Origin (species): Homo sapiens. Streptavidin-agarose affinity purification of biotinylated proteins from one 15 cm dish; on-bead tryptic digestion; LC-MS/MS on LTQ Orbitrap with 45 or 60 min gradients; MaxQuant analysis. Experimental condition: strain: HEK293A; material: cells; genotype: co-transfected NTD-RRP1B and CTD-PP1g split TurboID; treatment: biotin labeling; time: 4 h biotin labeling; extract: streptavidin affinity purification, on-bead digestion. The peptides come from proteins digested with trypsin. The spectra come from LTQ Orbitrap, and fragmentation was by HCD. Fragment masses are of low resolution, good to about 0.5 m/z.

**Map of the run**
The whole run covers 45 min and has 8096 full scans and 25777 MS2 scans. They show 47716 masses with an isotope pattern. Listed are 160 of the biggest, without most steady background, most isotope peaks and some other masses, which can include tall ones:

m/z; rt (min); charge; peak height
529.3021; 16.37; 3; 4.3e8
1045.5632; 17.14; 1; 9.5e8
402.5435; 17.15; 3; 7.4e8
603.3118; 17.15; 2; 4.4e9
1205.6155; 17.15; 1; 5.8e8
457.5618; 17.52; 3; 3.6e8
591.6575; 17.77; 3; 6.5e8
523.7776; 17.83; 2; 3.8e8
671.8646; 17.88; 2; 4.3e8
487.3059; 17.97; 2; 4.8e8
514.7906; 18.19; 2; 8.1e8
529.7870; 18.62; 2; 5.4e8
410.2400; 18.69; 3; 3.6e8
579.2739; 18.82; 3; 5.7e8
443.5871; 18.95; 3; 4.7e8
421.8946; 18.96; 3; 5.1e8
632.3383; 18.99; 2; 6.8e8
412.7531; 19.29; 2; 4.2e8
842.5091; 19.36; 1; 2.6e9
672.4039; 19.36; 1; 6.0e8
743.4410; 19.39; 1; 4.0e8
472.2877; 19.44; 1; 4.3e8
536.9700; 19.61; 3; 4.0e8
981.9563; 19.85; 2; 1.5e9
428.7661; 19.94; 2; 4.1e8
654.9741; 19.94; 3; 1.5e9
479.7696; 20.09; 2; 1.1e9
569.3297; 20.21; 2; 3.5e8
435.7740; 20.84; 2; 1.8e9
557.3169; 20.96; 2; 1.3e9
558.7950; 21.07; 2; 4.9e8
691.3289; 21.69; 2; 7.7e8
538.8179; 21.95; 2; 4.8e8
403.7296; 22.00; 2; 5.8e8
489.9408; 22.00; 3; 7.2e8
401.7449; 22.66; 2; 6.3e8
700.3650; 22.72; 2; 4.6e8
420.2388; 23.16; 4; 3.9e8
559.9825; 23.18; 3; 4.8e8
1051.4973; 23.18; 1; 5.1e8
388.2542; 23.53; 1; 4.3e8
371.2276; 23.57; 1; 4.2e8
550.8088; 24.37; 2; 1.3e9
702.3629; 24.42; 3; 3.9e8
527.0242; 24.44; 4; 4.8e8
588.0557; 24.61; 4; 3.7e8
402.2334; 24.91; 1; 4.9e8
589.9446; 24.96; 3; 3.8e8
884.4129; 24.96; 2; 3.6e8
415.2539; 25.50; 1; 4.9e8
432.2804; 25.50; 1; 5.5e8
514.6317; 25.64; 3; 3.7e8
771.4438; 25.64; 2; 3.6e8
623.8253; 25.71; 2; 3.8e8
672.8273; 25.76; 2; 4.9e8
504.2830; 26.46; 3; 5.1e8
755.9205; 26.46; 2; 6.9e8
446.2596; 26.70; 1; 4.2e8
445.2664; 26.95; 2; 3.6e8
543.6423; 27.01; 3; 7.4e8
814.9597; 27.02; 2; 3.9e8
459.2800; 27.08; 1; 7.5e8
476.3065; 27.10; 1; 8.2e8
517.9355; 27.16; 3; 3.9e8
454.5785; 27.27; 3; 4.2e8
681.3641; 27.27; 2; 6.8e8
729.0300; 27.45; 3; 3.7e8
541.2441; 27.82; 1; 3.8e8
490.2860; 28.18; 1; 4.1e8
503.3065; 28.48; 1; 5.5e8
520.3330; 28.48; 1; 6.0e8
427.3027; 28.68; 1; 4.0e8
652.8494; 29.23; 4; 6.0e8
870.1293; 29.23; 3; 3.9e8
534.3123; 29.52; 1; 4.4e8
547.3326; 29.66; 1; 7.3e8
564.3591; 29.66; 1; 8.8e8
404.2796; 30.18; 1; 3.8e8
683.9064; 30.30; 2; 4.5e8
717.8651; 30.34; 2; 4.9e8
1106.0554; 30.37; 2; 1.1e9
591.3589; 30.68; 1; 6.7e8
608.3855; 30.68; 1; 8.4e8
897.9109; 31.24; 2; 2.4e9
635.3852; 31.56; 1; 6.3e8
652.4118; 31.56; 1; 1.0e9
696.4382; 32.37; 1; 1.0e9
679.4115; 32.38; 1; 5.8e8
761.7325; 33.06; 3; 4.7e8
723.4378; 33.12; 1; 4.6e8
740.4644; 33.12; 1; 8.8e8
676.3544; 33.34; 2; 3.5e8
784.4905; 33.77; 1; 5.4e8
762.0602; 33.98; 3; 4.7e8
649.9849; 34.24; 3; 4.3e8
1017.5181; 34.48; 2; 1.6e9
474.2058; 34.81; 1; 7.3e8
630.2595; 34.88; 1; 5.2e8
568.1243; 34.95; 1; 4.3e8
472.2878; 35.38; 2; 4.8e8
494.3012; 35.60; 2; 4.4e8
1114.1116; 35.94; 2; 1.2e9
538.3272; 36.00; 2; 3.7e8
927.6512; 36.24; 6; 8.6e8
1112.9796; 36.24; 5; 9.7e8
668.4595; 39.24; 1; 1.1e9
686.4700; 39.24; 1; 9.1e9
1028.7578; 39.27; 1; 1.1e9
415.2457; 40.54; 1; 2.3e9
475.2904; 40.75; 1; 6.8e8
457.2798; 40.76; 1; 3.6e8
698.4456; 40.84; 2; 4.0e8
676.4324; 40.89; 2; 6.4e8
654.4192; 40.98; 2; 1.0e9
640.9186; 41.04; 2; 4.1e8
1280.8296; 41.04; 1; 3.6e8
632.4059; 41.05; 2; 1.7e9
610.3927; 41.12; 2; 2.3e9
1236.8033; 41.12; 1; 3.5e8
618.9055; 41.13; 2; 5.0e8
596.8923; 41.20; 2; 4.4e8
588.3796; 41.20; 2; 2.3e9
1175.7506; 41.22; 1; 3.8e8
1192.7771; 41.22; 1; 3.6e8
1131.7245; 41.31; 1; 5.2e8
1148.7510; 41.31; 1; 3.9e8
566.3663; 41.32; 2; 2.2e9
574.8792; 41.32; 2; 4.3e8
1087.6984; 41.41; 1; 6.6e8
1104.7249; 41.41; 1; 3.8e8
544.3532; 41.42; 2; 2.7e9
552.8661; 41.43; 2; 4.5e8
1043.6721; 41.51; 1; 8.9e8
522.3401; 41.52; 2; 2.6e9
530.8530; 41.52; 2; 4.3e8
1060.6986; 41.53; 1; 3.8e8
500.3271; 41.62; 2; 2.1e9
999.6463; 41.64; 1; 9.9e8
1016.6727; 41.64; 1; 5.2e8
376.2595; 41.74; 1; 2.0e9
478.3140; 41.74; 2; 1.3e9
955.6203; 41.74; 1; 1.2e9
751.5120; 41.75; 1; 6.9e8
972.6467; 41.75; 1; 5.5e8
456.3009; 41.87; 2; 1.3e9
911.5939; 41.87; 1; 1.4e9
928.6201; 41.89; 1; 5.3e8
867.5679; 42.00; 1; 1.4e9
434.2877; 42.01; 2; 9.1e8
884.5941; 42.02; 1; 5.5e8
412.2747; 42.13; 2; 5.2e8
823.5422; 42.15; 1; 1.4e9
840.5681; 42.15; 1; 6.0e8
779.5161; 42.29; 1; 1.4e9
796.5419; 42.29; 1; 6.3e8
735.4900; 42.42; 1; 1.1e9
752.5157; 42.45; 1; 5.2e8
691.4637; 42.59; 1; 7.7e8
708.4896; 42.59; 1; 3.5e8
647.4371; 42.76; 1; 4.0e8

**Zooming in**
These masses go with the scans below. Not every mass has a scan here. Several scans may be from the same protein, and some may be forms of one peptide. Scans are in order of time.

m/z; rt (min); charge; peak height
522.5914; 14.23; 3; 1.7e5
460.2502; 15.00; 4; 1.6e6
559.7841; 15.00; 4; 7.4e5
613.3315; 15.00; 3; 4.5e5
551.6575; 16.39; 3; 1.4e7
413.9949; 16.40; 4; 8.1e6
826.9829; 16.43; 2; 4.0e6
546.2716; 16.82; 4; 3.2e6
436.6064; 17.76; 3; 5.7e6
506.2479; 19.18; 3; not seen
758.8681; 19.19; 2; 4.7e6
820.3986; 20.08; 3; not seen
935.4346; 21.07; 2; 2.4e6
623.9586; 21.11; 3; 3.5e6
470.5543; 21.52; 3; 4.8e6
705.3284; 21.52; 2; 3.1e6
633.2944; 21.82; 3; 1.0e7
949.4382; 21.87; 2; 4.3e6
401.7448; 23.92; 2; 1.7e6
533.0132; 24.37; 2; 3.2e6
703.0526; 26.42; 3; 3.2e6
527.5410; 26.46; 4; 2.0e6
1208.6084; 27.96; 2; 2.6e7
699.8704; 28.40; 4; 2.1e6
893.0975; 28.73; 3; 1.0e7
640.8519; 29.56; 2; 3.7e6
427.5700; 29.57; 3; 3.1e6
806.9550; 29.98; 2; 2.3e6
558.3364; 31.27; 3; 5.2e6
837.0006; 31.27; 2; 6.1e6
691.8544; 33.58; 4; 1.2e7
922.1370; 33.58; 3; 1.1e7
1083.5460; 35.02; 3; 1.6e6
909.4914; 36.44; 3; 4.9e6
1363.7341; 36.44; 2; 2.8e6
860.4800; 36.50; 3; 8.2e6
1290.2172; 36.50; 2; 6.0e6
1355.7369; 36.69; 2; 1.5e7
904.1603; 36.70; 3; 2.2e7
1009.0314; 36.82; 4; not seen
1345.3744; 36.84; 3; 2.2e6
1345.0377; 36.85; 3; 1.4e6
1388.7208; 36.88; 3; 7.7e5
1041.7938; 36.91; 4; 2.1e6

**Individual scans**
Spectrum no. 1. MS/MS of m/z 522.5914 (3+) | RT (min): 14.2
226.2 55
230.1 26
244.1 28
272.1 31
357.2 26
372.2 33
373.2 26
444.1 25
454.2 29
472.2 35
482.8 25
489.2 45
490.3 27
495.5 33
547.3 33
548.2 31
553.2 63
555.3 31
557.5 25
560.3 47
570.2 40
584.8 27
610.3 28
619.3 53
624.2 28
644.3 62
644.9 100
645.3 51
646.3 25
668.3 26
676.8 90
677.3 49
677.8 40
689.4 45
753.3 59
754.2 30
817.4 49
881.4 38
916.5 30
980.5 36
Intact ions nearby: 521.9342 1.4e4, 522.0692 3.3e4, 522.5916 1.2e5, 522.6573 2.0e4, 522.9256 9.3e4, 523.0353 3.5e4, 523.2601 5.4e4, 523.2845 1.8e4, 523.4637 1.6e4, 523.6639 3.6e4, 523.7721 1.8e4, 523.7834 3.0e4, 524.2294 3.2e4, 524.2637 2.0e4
What each peak is: 553.2 [y5]; 624.2 [y6 +A]; 753.3 [y7 +E]; 881.4 [y8 +K]; 980.5 [y9 +V]; 619.3 [y11^2 +EK]; 676.8 [y12^2 +D]; 272.1 [b7^3]; 472.2 [b8^2 +E]; 610.3 [y11-H2O^2]; 668.3 [b6-NH3 or y12-NH3^2]; 754.2 [y7 13C]
Plausible peptides:
* NVDEKVKEAGSSM[Oxidation]R (99%)

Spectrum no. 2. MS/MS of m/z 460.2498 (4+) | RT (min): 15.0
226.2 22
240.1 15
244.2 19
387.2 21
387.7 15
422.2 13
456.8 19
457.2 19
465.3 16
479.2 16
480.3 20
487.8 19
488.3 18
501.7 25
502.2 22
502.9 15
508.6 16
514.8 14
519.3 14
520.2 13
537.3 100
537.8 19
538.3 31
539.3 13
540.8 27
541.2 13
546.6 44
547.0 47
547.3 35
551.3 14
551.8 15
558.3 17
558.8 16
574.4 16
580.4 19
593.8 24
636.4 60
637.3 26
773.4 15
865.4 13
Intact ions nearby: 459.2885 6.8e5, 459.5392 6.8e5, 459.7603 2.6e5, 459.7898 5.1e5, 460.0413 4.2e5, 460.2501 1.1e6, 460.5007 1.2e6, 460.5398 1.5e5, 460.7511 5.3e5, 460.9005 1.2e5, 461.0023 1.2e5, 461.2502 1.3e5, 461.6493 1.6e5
What each peak is: 480.3 [y4]; 537.3 [y5 +G]; 636.4 [y6 +V]; 773.4 [y7 +H]; 387.2 [y7^2]; 547.0 [y14^3]; 519.3 [y5-H2O]; 637.3 [y6 13C]
Plausible peptides:
* TVNSLRKHEHVGSFAR (99%)

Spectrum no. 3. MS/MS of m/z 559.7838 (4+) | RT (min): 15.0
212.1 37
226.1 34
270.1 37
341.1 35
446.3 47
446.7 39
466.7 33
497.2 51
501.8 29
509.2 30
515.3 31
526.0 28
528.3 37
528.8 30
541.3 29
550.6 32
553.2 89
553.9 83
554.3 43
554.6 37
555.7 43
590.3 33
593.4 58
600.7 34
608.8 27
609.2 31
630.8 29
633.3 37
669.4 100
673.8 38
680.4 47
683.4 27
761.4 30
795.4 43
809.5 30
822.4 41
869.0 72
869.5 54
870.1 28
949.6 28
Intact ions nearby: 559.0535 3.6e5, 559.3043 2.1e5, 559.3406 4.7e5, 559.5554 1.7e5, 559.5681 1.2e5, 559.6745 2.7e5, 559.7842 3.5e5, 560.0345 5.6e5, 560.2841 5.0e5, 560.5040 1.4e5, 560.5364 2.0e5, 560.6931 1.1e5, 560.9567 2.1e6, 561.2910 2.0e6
What each peak is: 446.3 [y4]; 593.4 [y5 +F]; 680.4 [y6 +S]; 553.9 [y11^2]; 466.7 [b8^2]; 515.3 [b9^2 +P]; 609.2 [b11^2 +TS]; 673.8 [b13^2 +AG]; 822.4 [b16^2 +PNS]
Plausible peptides:
* M[Oxidation]KNIGRDTPTSAGPNSFNKGK (90%)

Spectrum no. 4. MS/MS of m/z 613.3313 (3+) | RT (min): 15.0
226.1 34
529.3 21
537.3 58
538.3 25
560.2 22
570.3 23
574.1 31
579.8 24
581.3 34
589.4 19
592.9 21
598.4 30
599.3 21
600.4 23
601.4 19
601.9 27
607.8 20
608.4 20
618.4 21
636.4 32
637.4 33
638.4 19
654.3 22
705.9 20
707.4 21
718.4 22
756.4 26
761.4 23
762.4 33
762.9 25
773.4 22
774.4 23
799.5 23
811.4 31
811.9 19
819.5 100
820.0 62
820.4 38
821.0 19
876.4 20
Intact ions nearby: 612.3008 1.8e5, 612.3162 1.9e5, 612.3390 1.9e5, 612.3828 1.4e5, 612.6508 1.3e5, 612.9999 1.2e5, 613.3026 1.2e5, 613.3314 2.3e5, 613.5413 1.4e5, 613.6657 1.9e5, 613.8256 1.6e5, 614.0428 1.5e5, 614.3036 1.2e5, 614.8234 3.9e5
Same neutral mass as scan 2, in a different charge state and at about the same time. Shared peaks include scan 2's y5, y6 and y7.
What each peak is: 537.3 [y5]; 636.4 [y6 +V]; 773.4 [y7 +H]; 762.4 [y13^2]; 819.5 [y14^2 +N]; 579.8 [y15^3 +V]; 799.5 [b7]; 601.9 [b10^2 +HEH]; 618.4 [y6-H2O]; 756.4 [y7-NH3]; 654.3 [b6-NH3]; 592.9 [b10-H2O^2]; 538.3 [y5 13C]
Plausible peptides:
* TVNSLRKHEHVGSFAR (90%)

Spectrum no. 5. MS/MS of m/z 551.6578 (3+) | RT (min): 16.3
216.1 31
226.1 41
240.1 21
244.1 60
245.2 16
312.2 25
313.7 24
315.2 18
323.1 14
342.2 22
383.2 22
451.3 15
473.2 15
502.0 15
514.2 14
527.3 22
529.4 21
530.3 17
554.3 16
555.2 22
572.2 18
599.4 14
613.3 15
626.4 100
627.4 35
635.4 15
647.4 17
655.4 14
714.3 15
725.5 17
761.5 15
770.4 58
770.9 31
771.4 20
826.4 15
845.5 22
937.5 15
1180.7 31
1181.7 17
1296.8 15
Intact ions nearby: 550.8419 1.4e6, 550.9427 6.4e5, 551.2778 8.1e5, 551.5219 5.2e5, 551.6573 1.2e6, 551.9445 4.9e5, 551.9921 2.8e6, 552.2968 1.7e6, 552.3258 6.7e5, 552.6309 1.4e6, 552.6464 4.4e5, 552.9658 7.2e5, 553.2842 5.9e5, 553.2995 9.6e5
What each peak is: 244.1 [y2 +PK]; 315.2 [y3 +A]; 529.4 [y5 +TL]; 626.4 [y6 +P]; 313.7 [y6^2]; 725.5 [y7 +V]; 826.4 [y8 +T]; 1180.7 [y11 +PKE]; 655.4 [y12^2 +K]; 770.4 [y15^2 +GSS]; 473.2 [b5]; 613.3 [b12^2]; 226.1 [y2-H2O]; 937.5 [y9-H2O]; 761.5 [y15-H2O^2]; 240.1 [b3-H2O]; 514.2 [b10^2 or y15^3]; 627.4 [y6 13C]; 1181.7 [y11 13C]
Plausible peptides:
* LGSSKPKETVPTLAPK (99%)

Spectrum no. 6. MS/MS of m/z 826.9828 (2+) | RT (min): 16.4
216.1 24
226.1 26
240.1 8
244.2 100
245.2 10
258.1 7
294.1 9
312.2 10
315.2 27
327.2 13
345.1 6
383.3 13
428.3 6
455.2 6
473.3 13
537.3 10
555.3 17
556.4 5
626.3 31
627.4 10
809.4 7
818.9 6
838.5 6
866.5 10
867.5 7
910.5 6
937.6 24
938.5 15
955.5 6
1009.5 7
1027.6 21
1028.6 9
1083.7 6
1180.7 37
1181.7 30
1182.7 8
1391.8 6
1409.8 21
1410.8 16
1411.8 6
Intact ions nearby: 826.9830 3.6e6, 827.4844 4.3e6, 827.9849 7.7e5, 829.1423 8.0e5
Same neutral mass as scan 5, in a different charge state and at about the same time. Shared peaks include scan 5's b5, y2, y3, y6 and y11.
What each peak is: 244.2 [y2 +PK]; 315.2 [y3 +A]; 428.3 [y4 +L]; 626.3 [y6 +PT]; 955.5 [y9 +ETV]; 1083.7 [y10 +K]; 1180.7 [y11 +P]; 258.1 [b3 +LGS]; 345.1 [b4 +S]; 473.3 [b5 +K]; 1027.6 [b10]; 1409.8 [b14]; 226.1 [y2-H2O]; 937.6 [y9-H2O]; 240.1 [b3-H2O]; 327.2 [b4-H2O]; 455.2 [b5-H2O]; 910.5 [b9-H2O]; 1009.5 [b10-H2O]; 1391.8 [b14-H2O]; 627.4 [y6 13C]; 1028.6 [b10 13C]; 1181.7 [y11 13C]; 1410.8 [b14 13C]
Plausible peptides:
* LGSSKPKETVPTLAPK (99%)

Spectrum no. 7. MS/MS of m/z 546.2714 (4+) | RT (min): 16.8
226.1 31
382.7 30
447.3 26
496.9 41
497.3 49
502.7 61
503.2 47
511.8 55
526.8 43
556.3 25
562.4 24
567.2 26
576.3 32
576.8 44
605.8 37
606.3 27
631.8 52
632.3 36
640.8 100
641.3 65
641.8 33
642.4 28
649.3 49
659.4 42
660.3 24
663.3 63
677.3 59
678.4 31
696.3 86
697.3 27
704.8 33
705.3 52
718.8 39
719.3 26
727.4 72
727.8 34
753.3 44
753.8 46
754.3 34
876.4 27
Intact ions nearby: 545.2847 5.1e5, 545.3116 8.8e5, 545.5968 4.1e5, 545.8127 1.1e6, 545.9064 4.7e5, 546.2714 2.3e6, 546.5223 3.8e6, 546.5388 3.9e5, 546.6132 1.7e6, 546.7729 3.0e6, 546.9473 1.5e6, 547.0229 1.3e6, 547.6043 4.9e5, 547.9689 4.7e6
What each peak is: 447.3 [y8^2]; 511.8 [y9^2 +E]; 576.3 [y10^2 +E]; 640.8 [y11^2 +E]; 704.8 [y12^2 +Q]; 753.8 [y13^2 +P]; 503.2 [b4]; 677.3 [b6 +SS]; 876.4 [y8-NH3]; 562.4 [a5]; 678.4 [b6 13C]
Plausible peptides:
* RKAFSSPQEEEEAGFTGRR (99%)

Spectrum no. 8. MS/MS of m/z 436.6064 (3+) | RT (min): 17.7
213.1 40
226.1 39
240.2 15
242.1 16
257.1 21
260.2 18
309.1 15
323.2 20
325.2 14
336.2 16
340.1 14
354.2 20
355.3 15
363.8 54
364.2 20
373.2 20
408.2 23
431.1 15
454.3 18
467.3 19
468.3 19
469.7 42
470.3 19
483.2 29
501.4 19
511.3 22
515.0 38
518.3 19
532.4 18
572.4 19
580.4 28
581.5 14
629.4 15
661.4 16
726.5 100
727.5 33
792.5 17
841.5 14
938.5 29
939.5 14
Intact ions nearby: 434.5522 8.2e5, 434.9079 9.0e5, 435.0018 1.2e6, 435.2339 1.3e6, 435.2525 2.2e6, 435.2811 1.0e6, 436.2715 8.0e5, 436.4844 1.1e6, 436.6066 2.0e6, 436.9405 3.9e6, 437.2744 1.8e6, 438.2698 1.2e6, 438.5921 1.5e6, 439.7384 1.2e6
What each peak is: 260.2 [y2 +LK]; 373.2 [y3 +L]; 501.4 [y4 +K]; 629.4 [y5 +K]; 726.5 [y6 +P]; 363.8 [y6^2]; 841.5 [y7 +D]; 938.5 [y8 +P]; 469.7 [y8^2]; 467.3 [b5]; 340.1 [b7^2 +DP]; 572.4 [b11-H2O^2]; 727.5 [y6 13C]; 939.5 [y8 13C]
Plausible peptides:
* LAANPDPKKLLK (99%)

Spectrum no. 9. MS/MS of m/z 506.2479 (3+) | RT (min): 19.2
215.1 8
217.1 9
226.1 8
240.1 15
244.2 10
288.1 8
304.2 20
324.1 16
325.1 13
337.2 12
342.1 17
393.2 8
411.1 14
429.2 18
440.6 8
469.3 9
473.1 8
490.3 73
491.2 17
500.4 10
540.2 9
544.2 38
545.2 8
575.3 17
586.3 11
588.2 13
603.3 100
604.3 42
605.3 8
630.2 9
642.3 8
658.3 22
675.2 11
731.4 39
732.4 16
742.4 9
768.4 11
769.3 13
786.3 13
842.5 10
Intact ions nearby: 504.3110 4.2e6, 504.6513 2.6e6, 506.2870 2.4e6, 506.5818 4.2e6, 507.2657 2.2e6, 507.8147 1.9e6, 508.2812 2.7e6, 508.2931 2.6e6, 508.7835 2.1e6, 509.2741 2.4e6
What each peak is: 304.2 [y2 +ER]; 490.3 [y3 +W]; 603.3 [y4 +L]; 731.4 [y5 +K]; 588.2 [y9^2]; 342.1 [b3 +HGF]; 429.2 [b4 +S]; 215.1 [b4^2]; 544.2 [b5 +D]; 658.3 [b6 +N]; 786.3 [b7 +Q]; 586.3 [y4-NH3]; 842.5 [y6-NH3]; 324.1 [b3-H2O]; 500.4 [p-H2O^3]; 491.2 [y3 13C]; 545.2 [b5 13C]; 604.3 [y4 13C]; 732.4 [y5 13C]
Plausible peptides:
* HGFSDNQKLWER (99%)

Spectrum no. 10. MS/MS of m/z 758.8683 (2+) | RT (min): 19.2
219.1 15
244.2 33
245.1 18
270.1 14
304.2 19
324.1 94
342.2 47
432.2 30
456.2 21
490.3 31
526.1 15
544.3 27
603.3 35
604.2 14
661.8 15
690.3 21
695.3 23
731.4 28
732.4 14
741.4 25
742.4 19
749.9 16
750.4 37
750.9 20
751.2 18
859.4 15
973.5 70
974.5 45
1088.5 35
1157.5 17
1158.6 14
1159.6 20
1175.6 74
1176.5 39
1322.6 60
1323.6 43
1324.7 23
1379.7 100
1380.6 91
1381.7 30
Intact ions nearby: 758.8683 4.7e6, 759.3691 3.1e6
The same neutral mass as scan 9, in a different charge state and at about the same time. The peaks in common include scan 9's b3, b5, y2, y3, y4 and y5.
What each peak is: 304.2 [y2 +ER]; 490.3 [y3 +W]; 603.3 [y4 +L]; 731.4 [y5 +K]; 859.4 [y6 +Q]; 973.5 [y7 +N]; 1088.5 [y8 +D]; 1175.6 [y9 +S]; 1322.6 [y10 +F]; 661.8 [y10^2]; 1379.7 [y11 +G]; 690.3 [y11^2]; 342.2 [b3 +HGF]; 544.3 [b5 +SD]; 1157.5 [y9-H2O]; 324.1 [b3-H2O]; 526.1 [b5-H2O]; 750.4 [p-H2O^2]; 750.9 [p-NH3^2]; 604.2 [y4 13C]; 732.4 [y5 13C]; 974.5 [y7 13C]; 1176.5 [y9 13C]; 1323.6 [y10 13C]; 1380.6 [y11 13C]
Plausible peptides:
* HGFSDNQKLWER (99%)

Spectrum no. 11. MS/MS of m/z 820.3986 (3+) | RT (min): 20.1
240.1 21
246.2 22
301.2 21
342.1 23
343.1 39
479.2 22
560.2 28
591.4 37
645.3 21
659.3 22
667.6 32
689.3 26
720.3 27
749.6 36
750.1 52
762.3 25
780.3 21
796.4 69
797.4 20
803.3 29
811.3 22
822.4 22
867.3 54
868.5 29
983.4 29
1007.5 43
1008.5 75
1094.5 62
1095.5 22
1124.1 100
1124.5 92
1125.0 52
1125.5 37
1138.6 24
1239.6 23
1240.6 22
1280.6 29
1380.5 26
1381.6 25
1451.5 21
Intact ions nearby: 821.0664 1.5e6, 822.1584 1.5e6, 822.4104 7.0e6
What each peak is: 591.4 [y5]; 720.3 [y6 +E]; 867.3 [y7 +F]; 1239.6 [y10 +EQD]; 1451.5 [y12 +PD]; 1124.1 [y19^2]; 750.1 [y19^3]; 1008.5 [b9]; 868.5 [y7 13C]; 1240.6 [y10 13C]
Plausible peptides:
* LVPVERNAEPDEQDFEKSNSR (90%)

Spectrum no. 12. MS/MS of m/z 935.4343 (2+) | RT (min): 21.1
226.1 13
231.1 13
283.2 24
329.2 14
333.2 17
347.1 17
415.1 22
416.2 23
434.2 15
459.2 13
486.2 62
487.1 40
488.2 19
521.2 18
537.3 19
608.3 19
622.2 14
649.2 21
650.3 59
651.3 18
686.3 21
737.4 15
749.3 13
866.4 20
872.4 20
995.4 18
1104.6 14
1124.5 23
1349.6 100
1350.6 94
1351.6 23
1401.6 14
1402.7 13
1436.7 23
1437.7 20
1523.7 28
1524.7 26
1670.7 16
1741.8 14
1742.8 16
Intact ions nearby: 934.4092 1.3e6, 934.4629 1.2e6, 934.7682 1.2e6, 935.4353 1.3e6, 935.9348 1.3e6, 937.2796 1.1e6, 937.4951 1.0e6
What each peak is: 333.2 [y3 +TGR]; 537.3 [y5 +GF]; 608.3 [y6 +A]; 737.4 [y7 +E]; 866.4 [y8 +E]; 995.4 [y9 +E]; 1124.5 [y10 +E]; 1349.6 [y12 +PQ]; 1436.7 [y13 +S]; 1523.7 [y14 +S]; 1670.7 [y15 +F]; 1741.8 [y16 +A]; 347.1 [b3 +KAF]; 434.2 [b4 +S]; 521.2 [b5 +S]; 329.2 [b3-H2O]; 416.2 [b4-H2O]; 1350.6 [y12 13C]; 1437.7 [y13 13C]; 1524.7 [y14 13C]; 1742.8 [y16 13C]
Plausible peptides:
* KAFSSPQEEEEAGFTGR (99%)

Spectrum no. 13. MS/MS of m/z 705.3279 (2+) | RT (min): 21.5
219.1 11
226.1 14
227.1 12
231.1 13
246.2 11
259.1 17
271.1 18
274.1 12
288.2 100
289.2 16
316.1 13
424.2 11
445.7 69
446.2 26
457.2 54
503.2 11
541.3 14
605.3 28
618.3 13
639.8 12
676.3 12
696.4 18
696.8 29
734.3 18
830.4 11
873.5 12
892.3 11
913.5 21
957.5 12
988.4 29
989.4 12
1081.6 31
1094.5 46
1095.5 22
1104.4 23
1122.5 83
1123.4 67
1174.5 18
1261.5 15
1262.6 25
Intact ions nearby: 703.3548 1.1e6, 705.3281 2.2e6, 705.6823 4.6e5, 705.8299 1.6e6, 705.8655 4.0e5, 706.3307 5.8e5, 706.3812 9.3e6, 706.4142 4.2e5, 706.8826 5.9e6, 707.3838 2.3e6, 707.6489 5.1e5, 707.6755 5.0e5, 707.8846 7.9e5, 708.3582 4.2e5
What each peak is: 288.2 [y2 +IR]; 605.3 [y5 +STE]; 734.3 [y6 +E]; 445.7 [y7^2 +R]; 639.8 [y10^2 +SWD]; 219.1 [b2 +MS]; 676.3 [b5 +WDR]; 892.3 [b7 +ES]; 1122.5 [b9 +TE]; 618.3 [b10^2 +I]; 271.1 [y2-NH3]; 988.4 [y8-NH3]; 1174.5 [y9-NH3]; 1261.5 [y10-NH3]; 1104.4 [b9-H2O]; 503.2 [y8^2 or b4-NH3]; 696.4 [p-H2O^2]; 989.4 [y8-NH3 13C]; 1123.4 [b9 13C]
Plausible peptides:
* MSWDRESTEIR (99%)

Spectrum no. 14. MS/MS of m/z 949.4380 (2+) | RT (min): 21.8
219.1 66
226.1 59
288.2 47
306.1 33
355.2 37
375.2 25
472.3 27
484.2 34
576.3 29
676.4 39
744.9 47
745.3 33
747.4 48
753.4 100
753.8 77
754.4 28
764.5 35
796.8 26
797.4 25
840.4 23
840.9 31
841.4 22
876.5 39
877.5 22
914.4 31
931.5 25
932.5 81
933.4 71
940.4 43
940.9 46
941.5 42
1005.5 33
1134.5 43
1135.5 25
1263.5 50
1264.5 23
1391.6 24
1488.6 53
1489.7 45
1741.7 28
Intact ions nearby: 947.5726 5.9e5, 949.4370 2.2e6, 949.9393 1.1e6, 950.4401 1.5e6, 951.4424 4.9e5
Against scan 7, the neutral mass is about 284.20 Da lighter. Shared peaks include scan 7's y10^2 and y13^2. Shifted by that mass: that scan's b4 to 219.1 (b2 here).
What each peak is: 764.5 [y7]; 576.3 [y10^2 +EEE]; 753.4 [y13^2 +PQE]; 796.8 [y14^2 +S]; 840.9 [y15^2 +S]; 219.1 [b2 +AF]; 306.1 [b3 +S]; 747.4 [b7]; 876.5 [b8 +E]; 1005.5 [b9 +E]; 1134.5 [b10 +E]; 676.4 [y6-NH3]; 288.2 [b3-H2O]; 375.2 [b4-H2O]; 1391.6 [b13-H2O]; 472.3 [b5-H2O or y4-NH3]; 940.4 [p-H2O^2]; 877.5 [b8 13C]; 1135.5 [b10 13C]
Plausible peptides:
* AFSSPQEEEEAGFTGRR (90%)

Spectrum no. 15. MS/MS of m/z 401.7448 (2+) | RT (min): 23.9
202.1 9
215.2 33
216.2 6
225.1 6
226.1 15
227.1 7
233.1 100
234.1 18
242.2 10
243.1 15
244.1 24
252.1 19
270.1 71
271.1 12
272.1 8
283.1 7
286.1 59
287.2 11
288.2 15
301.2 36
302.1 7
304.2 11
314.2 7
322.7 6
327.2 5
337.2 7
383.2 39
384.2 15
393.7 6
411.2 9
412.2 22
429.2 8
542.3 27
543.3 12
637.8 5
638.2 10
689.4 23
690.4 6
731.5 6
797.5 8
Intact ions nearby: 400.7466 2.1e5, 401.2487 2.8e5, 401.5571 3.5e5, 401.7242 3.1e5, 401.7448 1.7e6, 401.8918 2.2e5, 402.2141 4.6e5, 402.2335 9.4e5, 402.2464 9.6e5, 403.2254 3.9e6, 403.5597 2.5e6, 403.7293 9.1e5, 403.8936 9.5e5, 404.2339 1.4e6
What each peak is: -
Plausible peptides: unknown

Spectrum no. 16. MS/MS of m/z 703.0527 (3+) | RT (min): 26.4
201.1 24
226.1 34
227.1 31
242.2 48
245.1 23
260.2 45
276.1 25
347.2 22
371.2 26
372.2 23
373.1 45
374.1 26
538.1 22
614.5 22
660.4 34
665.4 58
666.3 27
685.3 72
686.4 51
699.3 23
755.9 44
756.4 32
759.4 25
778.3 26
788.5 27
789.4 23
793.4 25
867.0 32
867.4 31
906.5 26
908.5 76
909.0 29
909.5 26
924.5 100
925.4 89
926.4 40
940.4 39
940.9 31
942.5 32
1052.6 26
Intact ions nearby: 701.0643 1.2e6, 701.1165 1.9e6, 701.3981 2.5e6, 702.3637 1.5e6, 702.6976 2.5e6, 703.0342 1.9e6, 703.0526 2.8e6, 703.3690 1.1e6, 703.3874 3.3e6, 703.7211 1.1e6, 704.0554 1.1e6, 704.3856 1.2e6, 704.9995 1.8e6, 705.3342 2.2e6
What each peak is: 260.2 [y2 +IK]; 699.3 [y5 +FYE]; 924.5 [y7 +PQ]; 1052.6 [y8 +K]; 665.4 [y16^3]; 242.2 [b2 +LK]; 371.2 [b3 +E]; 942.5 [b8]; 778.3 [b13^2]; 906.5 [y7-H2O]
Plausible peptides:
* LKEDQQTVLKPQFYEIK (99%)

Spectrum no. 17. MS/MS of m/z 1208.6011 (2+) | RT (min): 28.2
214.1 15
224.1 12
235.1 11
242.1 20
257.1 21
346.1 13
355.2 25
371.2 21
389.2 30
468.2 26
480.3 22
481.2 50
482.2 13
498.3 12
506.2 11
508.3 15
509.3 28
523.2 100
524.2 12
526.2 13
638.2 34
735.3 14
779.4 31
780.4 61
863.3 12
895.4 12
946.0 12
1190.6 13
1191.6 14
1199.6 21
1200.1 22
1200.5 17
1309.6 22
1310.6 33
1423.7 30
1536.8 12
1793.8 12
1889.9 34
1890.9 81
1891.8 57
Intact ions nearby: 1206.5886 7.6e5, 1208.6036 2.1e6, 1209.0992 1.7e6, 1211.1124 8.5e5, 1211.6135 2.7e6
What each peak is: 523.2 [y4]; 638.2 [y5 +N[Deamidated]]; 780.4 [y7 +AA]; 895.4 [y8 +D]; 1310.6 [y12]; 1423.7 [y13 +I]; 1536.8 [y14 +L]; 1793.8 [y16 +EQ]; 1890.9 [y17 +P]; 946.0 [y17^2]; 242.1 [b2 +QL]; 389.2 [b3 +F]; 526.2 [b4 +H]; 506.2 [y4-NH3]; 1191.6 [y11-H2O]; 224.1 [b2-H2O]; 371.2 [b3-H2O]; 508.3 [b4-H2O]; 509.3 [b4-NH3]; 735.3 [b6-NH3]; 863.3 [b7-NH3]; 1190.6 [b10-NH3]; 214.1 [a2]; 498.3 [a4]; 1199.6 [p-H2O^2]; 524.2 [y4 13C]; 1891.8 [y17 13C]
Plausible peptides:
* QLFHPEQLITGKEDAAN[Deamidated]NYAR (95%)

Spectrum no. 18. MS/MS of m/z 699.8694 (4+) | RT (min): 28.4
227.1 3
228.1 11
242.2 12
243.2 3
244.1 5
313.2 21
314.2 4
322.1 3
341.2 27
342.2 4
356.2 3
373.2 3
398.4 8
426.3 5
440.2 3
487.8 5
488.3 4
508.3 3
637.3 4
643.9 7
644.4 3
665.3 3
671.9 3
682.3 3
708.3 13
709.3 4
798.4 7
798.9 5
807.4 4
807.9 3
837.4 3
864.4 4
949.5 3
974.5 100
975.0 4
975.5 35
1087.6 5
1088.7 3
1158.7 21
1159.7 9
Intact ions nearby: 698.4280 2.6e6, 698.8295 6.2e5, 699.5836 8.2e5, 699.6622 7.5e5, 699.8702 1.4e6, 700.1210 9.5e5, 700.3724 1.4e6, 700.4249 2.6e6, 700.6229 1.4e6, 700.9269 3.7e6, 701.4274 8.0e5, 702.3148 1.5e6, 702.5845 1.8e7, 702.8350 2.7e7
What each peak is: 322.1 [y2 +FR]; 637.3 [y5 +GEE]; 708.3 [y6 +A]; 949.5 [y8 +IK]; 807.4 [y13^2]; 242.2 [b2 +LK]; 798.4 [y13-H2O^2]; 709.3 [y6 13C]
Plausible peptides:
* LKEDQQTVLKPQFYEIKAGEEFR (90%)

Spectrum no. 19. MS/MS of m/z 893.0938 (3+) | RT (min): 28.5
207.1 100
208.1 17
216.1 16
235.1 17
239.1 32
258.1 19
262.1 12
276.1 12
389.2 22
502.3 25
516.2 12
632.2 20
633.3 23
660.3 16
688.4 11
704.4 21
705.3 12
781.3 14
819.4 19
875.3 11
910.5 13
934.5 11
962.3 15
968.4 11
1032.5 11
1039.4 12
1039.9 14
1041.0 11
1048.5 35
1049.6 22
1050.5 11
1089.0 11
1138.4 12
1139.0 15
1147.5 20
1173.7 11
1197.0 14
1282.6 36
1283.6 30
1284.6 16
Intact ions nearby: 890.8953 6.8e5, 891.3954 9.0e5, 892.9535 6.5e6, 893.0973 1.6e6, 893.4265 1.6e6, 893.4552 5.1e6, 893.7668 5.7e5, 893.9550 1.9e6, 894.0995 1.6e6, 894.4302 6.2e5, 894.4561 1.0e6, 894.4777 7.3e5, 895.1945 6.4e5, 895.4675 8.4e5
What each peak is: -
Plausible peptides: no peptide assigned

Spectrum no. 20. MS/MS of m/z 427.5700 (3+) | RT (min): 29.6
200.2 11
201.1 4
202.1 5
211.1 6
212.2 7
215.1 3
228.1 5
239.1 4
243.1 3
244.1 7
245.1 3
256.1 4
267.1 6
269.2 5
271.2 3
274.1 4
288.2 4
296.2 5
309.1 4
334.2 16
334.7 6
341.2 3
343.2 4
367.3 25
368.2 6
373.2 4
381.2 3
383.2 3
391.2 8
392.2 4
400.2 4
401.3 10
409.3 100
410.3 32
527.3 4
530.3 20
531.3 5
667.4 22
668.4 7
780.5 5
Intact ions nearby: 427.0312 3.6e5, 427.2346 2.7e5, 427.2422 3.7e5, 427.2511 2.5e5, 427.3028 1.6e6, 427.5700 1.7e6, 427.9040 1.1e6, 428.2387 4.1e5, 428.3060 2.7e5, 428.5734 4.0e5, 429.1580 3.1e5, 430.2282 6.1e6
What each peak is: 288.2 [y2 +LR]; 401.3 [y3 +L]; 530.3 [y4 +E]; 667.4 [y5 +H]; 334.2 [y5^2]; 780.5 [y6 +L]; 391.2 [y6^2]; 527.3 [y9^2 +N[Deamidated]GT]; 228.1 [b2 +NL]; 343.2 [b3 +N[Deamidated]]; 400.2 [b4 +G]; 271.2 [y2-NH3]; 211.1 [b2-NH3]; 367.3 [b7-H2O^2]; 200.2 [a2]; 531.3 [y4 13C]; 668.4 [y5 13C]
Plausible peptides:
* NLN[Deamidated]GTLHELLR (90%)

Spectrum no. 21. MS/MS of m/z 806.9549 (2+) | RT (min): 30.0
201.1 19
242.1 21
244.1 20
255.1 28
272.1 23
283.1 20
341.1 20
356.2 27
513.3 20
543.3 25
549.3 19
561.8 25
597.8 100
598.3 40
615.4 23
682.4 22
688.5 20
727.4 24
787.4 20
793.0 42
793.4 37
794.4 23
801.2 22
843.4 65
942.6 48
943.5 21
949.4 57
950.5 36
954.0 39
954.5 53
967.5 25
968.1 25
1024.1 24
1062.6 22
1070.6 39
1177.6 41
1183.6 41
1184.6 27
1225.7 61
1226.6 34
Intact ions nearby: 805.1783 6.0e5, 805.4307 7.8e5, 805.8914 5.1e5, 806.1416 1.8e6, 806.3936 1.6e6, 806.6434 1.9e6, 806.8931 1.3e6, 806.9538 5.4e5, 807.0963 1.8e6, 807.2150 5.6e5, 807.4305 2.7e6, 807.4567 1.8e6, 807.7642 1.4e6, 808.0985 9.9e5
What each peak is: 615.4 [y5]; 843.4 [y7 +VE]; 942.6 [y8 +V]; 1070.6 [y9 +Q]; 1183.6 [y10 +L]; 272.1 [b3 +AAE]; 543.3 [b6 +SAL]; 356.2 [y3-H2O]; 598.3 [y5-NH3]; 727.4 [y6-NH3]; 255.1 [b3-NH3]; 341.1 [b4-H2O]; 244.1 [a3]; 943.5 [y8 13C]; 1184.6 [y10 13C]
Plausible peptides:
* AAESALQVVEKLQAR (90%)

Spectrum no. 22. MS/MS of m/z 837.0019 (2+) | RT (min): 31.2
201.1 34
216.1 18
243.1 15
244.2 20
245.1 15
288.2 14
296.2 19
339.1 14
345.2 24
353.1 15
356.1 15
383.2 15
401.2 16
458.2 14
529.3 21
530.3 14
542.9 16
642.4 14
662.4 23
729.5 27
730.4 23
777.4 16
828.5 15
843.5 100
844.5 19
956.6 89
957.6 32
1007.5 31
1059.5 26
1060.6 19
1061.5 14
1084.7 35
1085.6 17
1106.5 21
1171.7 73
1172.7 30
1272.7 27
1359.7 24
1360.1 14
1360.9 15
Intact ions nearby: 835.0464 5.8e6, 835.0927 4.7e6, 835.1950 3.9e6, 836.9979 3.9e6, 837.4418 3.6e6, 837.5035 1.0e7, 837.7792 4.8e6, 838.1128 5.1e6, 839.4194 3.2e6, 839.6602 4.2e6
What each peak is: 288.2 [y2 +LR]; 345.2 [y3 +G]; 458.2 [y4 +I]; 529.3 [y5 +A]; 642.4 [y6 +L]; 729.5 [y7 +S]; 843.5 [y8 +N]; 956.6 [y9 +L]; 1084.7 [y10 +K]; 542.9 [y10^2]; 1171.7 [y11 +S]; 1272.7 [y12 +T]; 1359.7 [y13 +S]; 201.1 [b2 +LS]; 401.2 [b4 +LS]; 296.2 [b3-H2O]; 383.2 [b4-H2O]; 844.5 [y8 13C]; 957.6 [y9 13C]; 1085.6 [y10 13C]; 1172.7 [y11 13C]
Plausible peptides:
* LSLSTSKLNSLAIGLR (99%)

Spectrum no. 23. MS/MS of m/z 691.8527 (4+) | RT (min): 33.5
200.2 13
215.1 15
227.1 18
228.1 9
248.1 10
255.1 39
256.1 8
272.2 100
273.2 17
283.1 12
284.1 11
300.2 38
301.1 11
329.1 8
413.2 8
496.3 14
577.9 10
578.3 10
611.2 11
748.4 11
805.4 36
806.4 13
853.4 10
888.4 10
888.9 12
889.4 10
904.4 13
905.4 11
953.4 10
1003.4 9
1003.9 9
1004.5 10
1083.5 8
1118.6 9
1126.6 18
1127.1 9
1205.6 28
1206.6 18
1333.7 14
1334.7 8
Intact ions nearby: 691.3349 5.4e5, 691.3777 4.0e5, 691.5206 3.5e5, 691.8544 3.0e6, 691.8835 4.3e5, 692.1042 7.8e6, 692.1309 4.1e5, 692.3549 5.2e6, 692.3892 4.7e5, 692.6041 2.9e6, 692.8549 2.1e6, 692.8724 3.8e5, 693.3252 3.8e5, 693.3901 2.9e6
What each peak is: 248.1 [y2 +TK]; 496.3 [y4 +TF]; 611.2 [y5 +D]; 748.4 [y6 +H]; 805.4 [y7 +G]; 904.4 [y8 +V]; 1118.6 [y10 +TL]; 1205.6 [y11 +S]; 1333.7 [y12 +K]; 853.4 [y15^2 +NAW]; 888.9 [y16^2 +A]; 953.4 [y17^2 +E]; 1003.4 [y18^2 +T]; 300.2 [b2 +WL]; 413.2 [b3 +L]; 272.2 [a2]; 806.4 [y7 13C]; 1206.6 [y11 13C]; 1334.7 [y12 13C]
Plausible peptides:
* WLLTSGTTEANAWKSTLVGHDTFTK (99%)

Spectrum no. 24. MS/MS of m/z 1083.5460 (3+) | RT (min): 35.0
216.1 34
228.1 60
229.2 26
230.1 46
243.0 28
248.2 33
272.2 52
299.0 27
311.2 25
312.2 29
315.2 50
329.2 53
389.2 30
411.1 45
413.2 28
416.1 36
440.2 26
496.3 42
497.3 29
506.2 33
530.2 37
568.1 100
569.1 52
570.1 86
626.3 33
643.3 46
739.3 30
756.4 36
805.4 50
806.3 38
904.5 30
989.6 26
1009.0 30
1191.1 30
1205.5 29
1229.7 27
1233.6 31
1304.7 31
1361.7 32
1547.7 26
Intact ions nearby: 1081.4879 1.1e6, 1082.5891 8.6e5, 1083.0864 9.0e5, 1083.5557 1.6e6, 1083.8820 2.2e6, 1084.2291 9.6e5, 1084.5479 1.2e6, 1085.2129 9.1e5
What each peak is: 248.2 [y2 +TK]; 496.3 [y4 +TF]; 805.4 [y7 +GHD]; 904.5 [y8 +V]; 1233.6 [y11 +S[Formyl]TL]; 1361.7 [y12 +K]; 1547.7 [y13 +W]; 228.1 [b2 +IN]; 329.2 [b3 +T]; 643.3 [b5 +QW]; 756.4 [b6 +L]; 311.2 [b3-H2O]; 312.2 [b3-NH3]; 440.2 [b4-NH3]; 626.3 [b5-NH3]; 739.3 [b6-NH3]
Plausible peptides:
* INTQWLLTSGTTEANAWKS[Formyl]TLVGHDTFTK (25%)
* INTQWLLTSGTTEANAWKST[Formyl]LVGHDTFTK (10%)
The doubt is over which residue is modified.

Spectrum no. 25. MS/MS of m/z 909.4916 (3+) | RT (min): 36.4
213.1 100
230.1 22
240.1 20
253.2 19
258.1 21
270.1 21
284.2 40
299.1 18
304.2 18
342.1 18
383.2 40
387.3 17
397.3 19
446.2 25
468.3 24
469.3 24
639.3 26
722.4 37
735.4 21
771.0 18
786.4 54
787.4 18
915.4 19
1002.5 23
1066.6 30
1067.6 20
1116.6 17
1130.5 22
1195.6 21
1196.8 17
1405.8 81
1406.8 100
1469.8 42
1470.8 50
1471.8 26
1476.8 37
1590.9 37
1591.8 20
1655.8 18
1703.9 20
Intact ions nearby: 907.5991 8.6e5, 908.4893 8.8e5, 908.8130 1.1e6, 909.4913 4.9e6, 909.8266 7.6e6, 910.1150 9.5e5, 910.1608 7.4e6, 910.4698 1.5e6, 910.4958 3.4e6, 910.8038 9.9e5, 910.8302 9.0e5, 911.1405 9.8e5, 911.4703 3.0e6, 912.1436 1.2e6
What each peak is: 639.3 [y5]; 786.4 [y6 +F]; 1002.5 [y8 +TD]; 1130.5 [y9 +K]; 1469.8 [y12 +PIE]; 735.4 [y12^2]; 771.0 [y13^2 +A]; 213.1 [b2 +LV]; 383.2 [b4 +LG]; 304.2 [y2-H2O]; 468.3 [a5]; 787.4 [y6 13C]
Plausible peptides:
* LVLGLSFSAALNAPIEKTDFGIFRM[Oxidation] (90%)

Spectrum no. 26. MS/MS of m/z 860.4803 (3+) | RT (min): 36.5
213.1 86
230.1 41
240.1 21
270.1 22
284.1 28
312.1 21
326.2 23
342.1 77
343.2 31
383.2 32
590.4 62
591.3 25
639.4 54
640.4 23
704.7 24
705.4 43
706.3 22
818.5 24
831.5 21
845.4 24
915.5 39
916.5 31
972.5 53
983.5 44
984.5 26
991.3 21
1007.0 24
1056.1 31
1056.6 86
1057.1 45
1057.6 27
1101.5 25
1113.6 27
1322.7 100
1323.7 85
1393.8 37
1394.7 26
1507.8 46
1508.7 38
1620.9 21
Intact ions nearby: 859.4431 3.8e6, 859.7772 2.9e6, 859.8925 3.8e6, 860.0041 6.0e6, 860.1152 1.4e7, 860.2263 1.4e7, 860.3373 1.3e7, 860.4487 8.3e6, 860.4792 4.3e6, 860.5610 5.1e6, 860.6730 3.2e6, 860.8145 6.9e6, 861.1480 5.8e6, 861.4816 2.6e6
Relative to scan 25, the neutral mass is about 147.03 Da lighter. The peaks in common include scan 25's b2 and b4. Moved by the same mass: that scan's y6 to 639.4 (y5 here), y9 to 983.5 (y8 here), y12 to 1322.7 (y11 here).
What each peak is: 639.4 [y5]; 983.5 [y8 +KTD]; 1322.7 [y11 +PIE]; 1393.8 [y12 +A]; 1507.8 [y13 +N]; 1620.9 [y14 +L]; 213.1 [b2 +LV]; 326.2 [b3 +L]; 383.2 [b4 +G]; 640.4 [y5 13C]; 984.5 [y8 13C]; 1323.7 [y11 13C]; 1394.7 [y12 13C]; 1508.7 [y13 13C]
Plausible peptides:
* LVLGLSFSAALNAPIEKTDFGIFR (90%)

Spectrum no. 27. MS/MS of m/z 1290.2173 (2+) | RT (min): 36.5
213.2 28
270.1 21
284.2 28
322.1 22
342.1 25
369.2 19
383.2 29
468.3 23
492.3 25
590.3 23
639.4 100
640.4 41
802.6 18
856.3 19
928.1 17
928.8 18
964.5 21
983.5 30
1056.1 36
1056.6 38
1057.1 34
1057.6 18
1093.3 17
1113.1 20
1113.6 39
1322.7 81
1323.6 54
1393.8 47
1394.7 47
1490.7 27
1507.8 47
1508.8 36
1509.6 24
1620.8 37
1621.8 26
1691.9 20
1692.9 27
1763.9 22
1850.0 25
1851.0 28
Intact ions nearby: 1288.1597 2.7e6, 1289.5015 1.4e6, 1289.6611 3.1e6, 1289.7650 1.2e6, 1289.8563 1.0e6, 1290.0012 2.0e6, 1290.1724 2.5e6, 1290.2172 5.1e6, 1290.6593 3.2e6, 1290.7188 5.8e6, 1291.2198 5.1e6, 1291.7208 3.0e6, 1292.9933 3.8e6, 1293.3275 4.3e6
The same neutral mass as scan 26, at another charge and at about the same time. Shared peaks include scan 26's b2, b4, y5, y8, y11, y12, y13 and y14.
What each peak is: 322.1 [y2 +FR]; 492.3 [y4 +GI]; 639.4 [y5 +F]; 983.5 [y8 +KTD]; 1322.7 [y11 +PIE]; 1393.8 [y12 +A]; 1507.8 [y13 +N]; 1620.8 [y14 +L]; 1691.9 [y15 +A]; 1850.0 [y17 +SA]; 213.2 [b2 +LV]; 383.2 [b4 +LG]; 1490.7 [y13-NH3]; 468.3 [a5]; 640.4 [y5 13C]; 1323.6 [y11 13C]; 1394.7 [y12 13C]; 1508.8 [y13 13C]; 1621.8 [y14 13C]; 1851.0 [y17 13C]
Plausible peptides:
* LVLGLSFSAALNAPIEKTDFGIFR (99%)

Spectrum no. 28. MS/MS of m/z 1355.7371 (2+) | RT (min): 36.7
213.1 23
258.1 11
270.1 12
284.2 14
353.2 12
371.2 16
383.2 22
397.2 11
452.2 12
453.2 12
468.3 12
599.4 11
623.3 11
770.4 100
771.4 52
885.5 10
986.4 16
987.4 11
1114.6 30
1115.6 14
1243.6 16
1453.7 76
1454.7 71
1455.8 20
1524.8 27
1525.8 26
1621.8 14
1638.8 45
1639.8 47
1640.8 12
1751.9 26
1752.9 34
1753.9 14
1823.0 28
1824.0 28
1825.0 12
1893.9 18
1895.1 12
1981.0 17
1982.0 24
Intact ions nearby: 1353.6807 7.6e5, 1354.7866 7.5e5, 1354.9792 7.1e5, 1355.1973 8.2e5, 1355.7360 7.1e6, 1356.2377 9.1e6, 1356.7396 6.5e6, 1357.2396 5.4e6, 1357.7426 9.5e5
Relative to scan 25, the neutral mass is about 15.99 Da lighter. Recurring here: scan 25's b2 and b4. Shifted by that mass: that scan's y5 to 623.3, y6 to 770.4, y8 to 986.4, y9 to 1114.6, y12 to 1453.7.
What each peak is: 453.2 [y3 +FRM]; 623.3 [y5 +GI]; 770.4 [y6 +F]; 885.5 [y7 +D]; 986.4 [y8 +T]; 1114.6 [y9 +K]; 1243.6 [y10 +E]; 1453.7 [y12 +PI]; 1524.8 [y13 +A]; 1638.8 [y14 +N]; 1751.9 [y15 +L]; 1823.0 [y16 +A]; 1893.9 [y17 +A]; 1981.0 [y18 +S]; 213.1 [b2 +LV]; 383.2 [b4 +LG]; 1621.8 [y14-NH3]; 468.3 [a5]; 771.4 [y6 13C]; 987.4 [y8 13C]; 1115.6 [y9 13C]; 1454.7 [y12 13C]; 1525.8 [y13 13C]; 1639.8 [y14 13C]; 1752.9 [y15 13C]; 1824.0 [y16 13C]; 1895.1 [y17 13C]; 1982.0 [y18 13C]
Plausible peptides:
* LVLGLSFSAALNAPIEKTDFGIFRM (99%)

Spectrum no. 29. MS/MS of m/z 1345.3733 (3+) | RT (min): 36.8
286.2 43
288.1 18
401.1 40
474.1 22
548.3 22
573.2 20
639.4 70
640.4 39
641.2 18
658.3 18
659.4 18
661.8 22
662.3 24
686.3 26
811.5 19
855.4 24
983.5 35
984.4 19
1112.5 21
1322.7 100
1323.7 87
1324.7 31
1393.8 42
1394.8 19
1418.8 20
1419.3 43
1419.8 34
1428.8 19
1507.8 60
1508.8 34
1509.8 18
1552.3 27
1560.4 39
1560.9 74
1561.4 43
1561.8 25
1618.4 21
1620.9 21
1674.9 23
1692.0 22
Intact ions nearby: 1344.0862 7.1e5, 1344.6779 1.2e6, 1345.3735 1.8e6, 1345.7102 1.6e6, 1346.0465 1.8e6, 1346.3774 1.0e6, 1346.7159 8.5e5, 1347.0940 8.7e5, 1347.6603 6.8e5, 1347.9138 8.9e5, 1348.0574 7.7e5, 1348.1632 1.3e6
What each peak is: 639.4 [y5]; 855.4 [y7 +TD]; 983.5 [y8 +K]; 1112.5 [y9 +E]; 1322.7 [y11 +PI]; 661.8 [y11^2]; 1393.8 [y12 +A]; 1508.8 [y13 +N[Deamidated]]; 811.5 [y14^2 +L]; 1419.3 [y26^2]; 1560.9 [y29^2 +PAD]; 1618.4 [y30^2 +D]; 286.2 [b2 +VW]; 401.1 [b3 +D]; 573.2 [b5 +DG]; 686.3 [b6 +I]; 658.3 [a6]; 1552.3 [y29-NH3^2 or y29-H2O^2]; 1674.9 [y31^2 or y15-H2O]; 640.4 [y5 13C]; 984.4 [y8 13C]; 1323.7 [y11 13C]; 1394.8 [y12 13C]; 1509.8 [y13 13C]
Plausible peptides:
* VWDDGIIDPADTRLVLGLSFSAALN[Deamidated]APIEKTDFGIFR (20%)
* VWDDGIIDPADTRLVLGLSFSAALNAPIEKTDFGIFR as its M+1 isotope (10%)

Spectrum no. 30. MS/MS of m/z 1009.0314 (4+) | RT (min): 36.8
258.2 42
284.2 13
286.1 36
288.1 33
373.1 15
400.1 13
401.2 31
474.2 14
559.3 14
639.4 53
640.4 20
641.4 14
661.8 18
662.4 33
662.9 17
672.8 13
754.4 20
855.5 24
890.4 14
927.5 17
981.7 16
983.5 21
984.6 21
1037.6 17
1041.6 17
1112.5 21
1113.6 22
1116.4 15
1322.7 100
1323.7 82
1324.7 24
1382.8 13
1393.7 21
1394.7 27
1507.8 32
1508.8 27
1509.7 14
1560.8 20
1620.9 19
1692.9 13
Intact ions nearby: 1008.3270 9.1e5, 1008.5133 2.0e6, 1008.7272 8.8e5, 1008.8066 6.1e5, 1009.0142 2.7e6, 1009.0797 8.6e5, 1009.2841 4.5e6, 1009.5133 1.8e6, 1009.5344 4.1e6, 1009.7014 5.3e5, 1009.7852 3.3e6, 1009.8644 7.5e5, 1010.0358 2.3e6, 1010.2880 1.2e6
Against scan 27, the neutral mass is about 1453.68 Da heavier. Recurring here: that scan's y5, y8, y11, y12, y13 and y14.
What each peak is: 639.4 [y5]; 754.4 [y6 +D]; 855.5 [y7 +T]; 983.5 [y8 +K]; 1112.5 [y9 +E]; 1322.7 [y11 +PI]; 661.8 [y11^2]; 1393.7 [y12 +A]; 1507.8 [y13 +N]; 1620.9 [y14 +L]; 1560.8 [y29^2]; 286.1 [b2 +VW]; 401.2 [b3 +D]; 890.4 [b16^2]; 474.2 [y4-H2O]; 258.2 [a2]; 373.1 [a3]; 640.4 [y5 13C]; 1323.7 [y11 13C]; 1508.8 [y13 13C]
Plausible peptides:
* VWDDGIIDPADTRLVLGLSFSAALNAPIEKTDFGIFR (90%)

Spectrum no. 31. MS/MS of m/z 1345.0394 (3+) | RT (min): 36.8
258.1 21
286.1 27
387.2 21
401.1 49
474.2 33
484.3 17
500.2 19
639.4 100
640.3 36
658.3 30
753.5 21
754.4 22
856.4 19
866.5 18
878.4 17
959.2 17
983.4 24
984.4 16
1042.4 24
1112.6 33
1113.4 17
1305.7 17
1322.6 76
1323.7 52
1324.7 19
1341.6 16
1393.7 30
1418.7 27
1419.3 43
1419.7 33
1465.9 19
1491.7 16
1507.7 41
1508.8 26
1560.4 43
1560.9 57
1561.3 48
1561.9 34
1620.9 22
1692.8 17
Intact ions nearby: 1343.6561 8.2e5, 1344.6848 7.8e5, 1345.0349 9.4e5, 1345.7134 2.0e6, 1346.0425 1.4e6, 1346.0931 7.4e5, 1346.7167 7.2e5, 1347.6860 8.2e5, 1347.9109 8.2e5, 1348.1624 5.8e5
Same neutral mass as scan 30, at another charge and at about the same time. The peaks in common include scan 30's y5, y6, y9, y11, y12, y13, y14 and y29^2.
What each peak is: 639.4 [y5]; 754.4 [y6 +D]; 1112.6 [y9 +EKT]; 1322.6 [y11 +PI]; 1393.7 [y12 +A]; 1507.7 [y13 +N]; 1620.9 [y14 +L]; 1042.4 [y19^2]; 1419.3 [y26^2]; 1560.4 [y29^2 +PAD]; 286.1 [b2 +VW]; 401.1 [b3 +D]; 474.2 [y4-H2O]; 1305.7 [y11-NH3]; 258.1 [a2]; 658.3 [a6]; 983.4 [y8 or a9]; 640.3 [y5 13C]; 1113.4 [y9 13C]; 1323.7 [y11 13C]; 1508.8 [y13 13C]
Plausible peptides:
* VWDDGIIDPADTRLVLGLSFSAALNAPIEKTDFGIFR (90%)

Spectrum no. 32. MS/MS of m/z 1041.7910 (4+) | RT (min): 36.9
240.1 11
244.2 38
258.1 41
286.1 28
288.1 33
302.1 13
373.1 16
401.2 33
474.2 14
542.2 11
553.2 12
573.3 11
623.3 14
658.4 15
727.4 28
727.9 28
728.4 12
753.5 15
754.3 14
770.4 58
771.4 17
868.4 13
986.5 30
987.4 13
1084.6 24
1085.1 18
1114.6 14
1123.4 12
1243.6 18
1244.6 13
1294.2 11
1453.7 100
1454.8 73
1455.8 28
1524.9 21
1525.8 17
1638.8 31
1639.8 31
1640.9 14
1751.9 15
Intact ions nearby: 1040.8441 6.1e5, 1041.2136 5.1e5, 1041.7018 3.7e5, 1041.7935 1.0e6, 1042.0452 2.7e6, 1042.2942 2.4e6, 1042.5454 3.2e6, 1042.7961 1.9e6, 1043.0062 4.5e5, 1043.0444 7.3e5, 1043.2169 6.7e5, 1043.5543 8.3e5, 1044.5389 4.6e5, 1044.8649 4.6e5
Against scan 30, the neutral mass is about 131.04 Da heavier. The peaks in common include that scan's b2 and b3. Moved by the same mass: that scan's y5 to 770.4 (y6 here), y7 to 986.5 (y8 here), y8 to 1114.6 (y9 here), y9 to 1243.6 (y10 here), y11 to 1453.7 (y12 here).
What each peak is: 623.3 [y5]; 770.4 [y6 +F]; 986.5 [y8 +TD]; 1114.6 [y9 +K]; 1243.6 [y10 +E]; 1453.7 [y12 +PI]; 727.4 [y12^2]; 1524.9 [y13 +A]; 1638.8 [y14 +N]; 1751.9 [y15 +L]; 286.1 [b2 +VW]; 401.2 [b3 +D]; 573.3 [b5 +DG]; 288.1 [y2-H2O]; 753.5 [y6-NH3]; 868.4 [y7-NH3]; 258.1 [a2]; 373.1 [a3]; 658.4 [a6]; 771.4 [y6 13C]; 987.4 [y8 13C]; 1244.6 [y10 13C]; 1639.8 [y14 13C]
Plausible peptides:
* VWDDGIIDPADTRLVLGLSFSAALNAPIEKTDFGIFRM (90%)

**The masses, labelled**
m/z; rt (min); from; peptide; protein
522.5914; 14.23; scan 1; NVDEKVKEAGSSM[Oxidation]R; RRP15
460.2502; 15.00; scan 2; TVNSLRKHEHVGSFAR; ELOA
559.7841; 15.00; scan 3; M[Oxidation]KNIGRDTPTSAGPNSFNKGK; PCNP
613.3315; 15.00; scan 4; TVNSLRKHEHVGSFAR; ELOA
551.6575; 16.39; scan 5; LGSSKPKETVPTLAPK; PCNP
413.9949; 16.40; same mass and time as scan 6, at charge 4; LGSSKPKETVPTLAPK; PCNP
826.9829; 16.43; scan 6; LGSSKPKETVPTLAPK; PCNP
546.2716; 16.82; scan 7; RKAFSSPQEEEEAGFTGRR; ELOA
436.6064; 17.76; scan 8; LAANPDPKKLLK; ELOA
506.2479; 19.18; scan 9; HGFSDNQKLWER; PCNP
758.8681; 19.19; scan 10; HGFSDNQKLWER; PCNP
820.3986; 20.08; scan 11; LVPVERNAEPDEQDFEKSNSR; ELOA
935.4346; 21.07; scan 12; KAFSSPQEEEEAGFTGR; ELOA
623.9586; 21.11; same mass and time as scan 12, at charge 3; KAFSSPQEEEEAGFTGR; ELOA
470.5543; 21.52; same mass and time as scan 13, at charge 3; MSWDRESTEIR; HELLS
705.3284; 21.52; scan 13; MSWDRESTEIR; HELLS
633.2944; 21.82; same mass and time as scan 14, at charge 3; AFSSPQEEEEAGFTGRR; ELOA
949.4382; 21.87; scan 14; AFSSPQEEEEAGFTGRR; ELOA
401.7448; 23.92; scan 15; unassigned; -
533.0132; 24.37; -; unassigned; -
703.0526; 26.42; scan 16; LKEDQQTVLKPQFYEIK; NOL10
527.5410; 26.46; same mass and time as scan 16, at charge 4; LKEDQQTVLKPQFYEIK; NOL10
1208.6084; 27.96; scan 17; QLFHPEQLITGKEDAAN[Deamidated]NYAR; TUBA1B (or a close relative)
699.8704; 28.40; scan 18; LKEDQQTVLKPQFYEIKAGEEFR; NOL10
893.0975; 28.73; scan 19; unassigned; -
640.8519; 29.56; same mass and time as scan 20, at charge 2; NLN[Deamidated]GTLHELLR; ALDH18A1
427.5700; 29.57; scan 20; NLN[Deamidated]GTLHELLR; ALDH18A1
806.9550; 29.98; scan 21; AAESALQVVEKLQAR; ELOA
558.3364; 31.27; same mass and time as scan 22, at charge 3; LSLSTSKLNSLAIGLR; ALDH18A1
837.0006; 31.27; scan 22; LSLSTSKLNSLAIGLR; ALDH18A1
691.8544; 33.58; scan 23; WLLTSGTTEANAWKSTLVGHDTFTK; Streptavidin (P22629) of Streptomyces avidinii, a contaminant
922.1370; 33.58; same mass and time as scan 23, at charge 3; WLLTSGTTEANAWKSTLVGHDTFTK; Streptavidin (P22629) of Streptomyces avidinii, a contaminant
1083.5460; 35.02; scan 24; INTQWLLTSGTTEANAWKS[Formyl]TLVGHDTFTK (only a guess); Streptavidin (P22629) of Streptomyces avidinii, a contaminant, if the peptide is right
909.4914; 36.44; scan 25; LVLGLSFSAALNAPIEKTDFGIFRM[Oxidation]; MCCC2
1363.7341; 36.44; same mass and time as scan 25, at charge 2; LVLGLSFSAALNAPIEKTDFGIFRM[Oxidation]; MCCC2
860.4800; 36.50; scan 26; LVLGLSFSAALNAPIEKTDFGIFR; MCCC2
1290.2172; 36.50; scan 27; LVLGLSFSAALNAPIEKTDFGIFR; MCCC2
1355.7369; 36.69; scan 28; LVLGLSFSAALNAPIEKTDFGIFRM; MCCC2
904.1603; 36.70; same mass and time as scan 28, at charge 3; LVLGLSFSAALNAPIEKTDFGIFRM; MCCC2
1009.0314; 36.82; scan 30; VWDDGIIDPADTRLVLGLSFSAALNAPIEKTDFGIFR; MCCC2
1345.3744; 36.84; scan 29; VWDDGIIDPADTRLVLGLSFSAALN[Deamidated]APIEKTDFGIFR (only a guess); MCCC2, if the peptide is right
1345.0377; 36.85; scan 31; VWDDGIIDPADTRLVLGLSFSAALNAPIEKTDFGIFR; MCCC2
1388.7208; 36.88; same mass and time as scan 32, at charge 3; VWDDGIIDPADTRLVLGLSFSAALNAPIEKTDFGIFRM; MCCC2
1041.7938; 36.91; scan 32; VWDDGIIDPADTRLVLGLSFSAALNAPIEKTDFGIFRM; MCCC2

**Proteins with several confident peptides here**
- Scans 2, 4, 7, 8, 11, 12, 14 and 21: 7 peptides of Elongin-A (ELOA, Q14241). These scans cover residues 2-28, 51-66, 75-95 and 511-529 of its 772 residues.
- Scans 3, 5, 6, 9 and 10: 3 peptides of PEST proteolytic signal-containing nuclear protein (PCNP, Q8WW12). These scans cover residues 90-105 and 132-164 of its 178 residues.
- Scans 16 and 18: 2 peptides of Nucleolar protein 10 (NOL10, Q9BSC4). These scans cover residues 580-602 of its 688 residues.
- Scans 20 and 22: 2 peptides of Delta-1-pyrroline-5-carboxylate synthase (ALDH18A1, P54886). These scans cover residues 202-212 and 426-441 of its 795 residues.
- Scans 25, 26, 27, 28, 30, 31 and 32: 4 peptides of Methylcrotonoyl-CoA carboxylase beta chain, mitochondrial (MCCC2, Q9HCC0). These scans cover residues 526-563 of its 563 residues. Scan 29 may belong here too.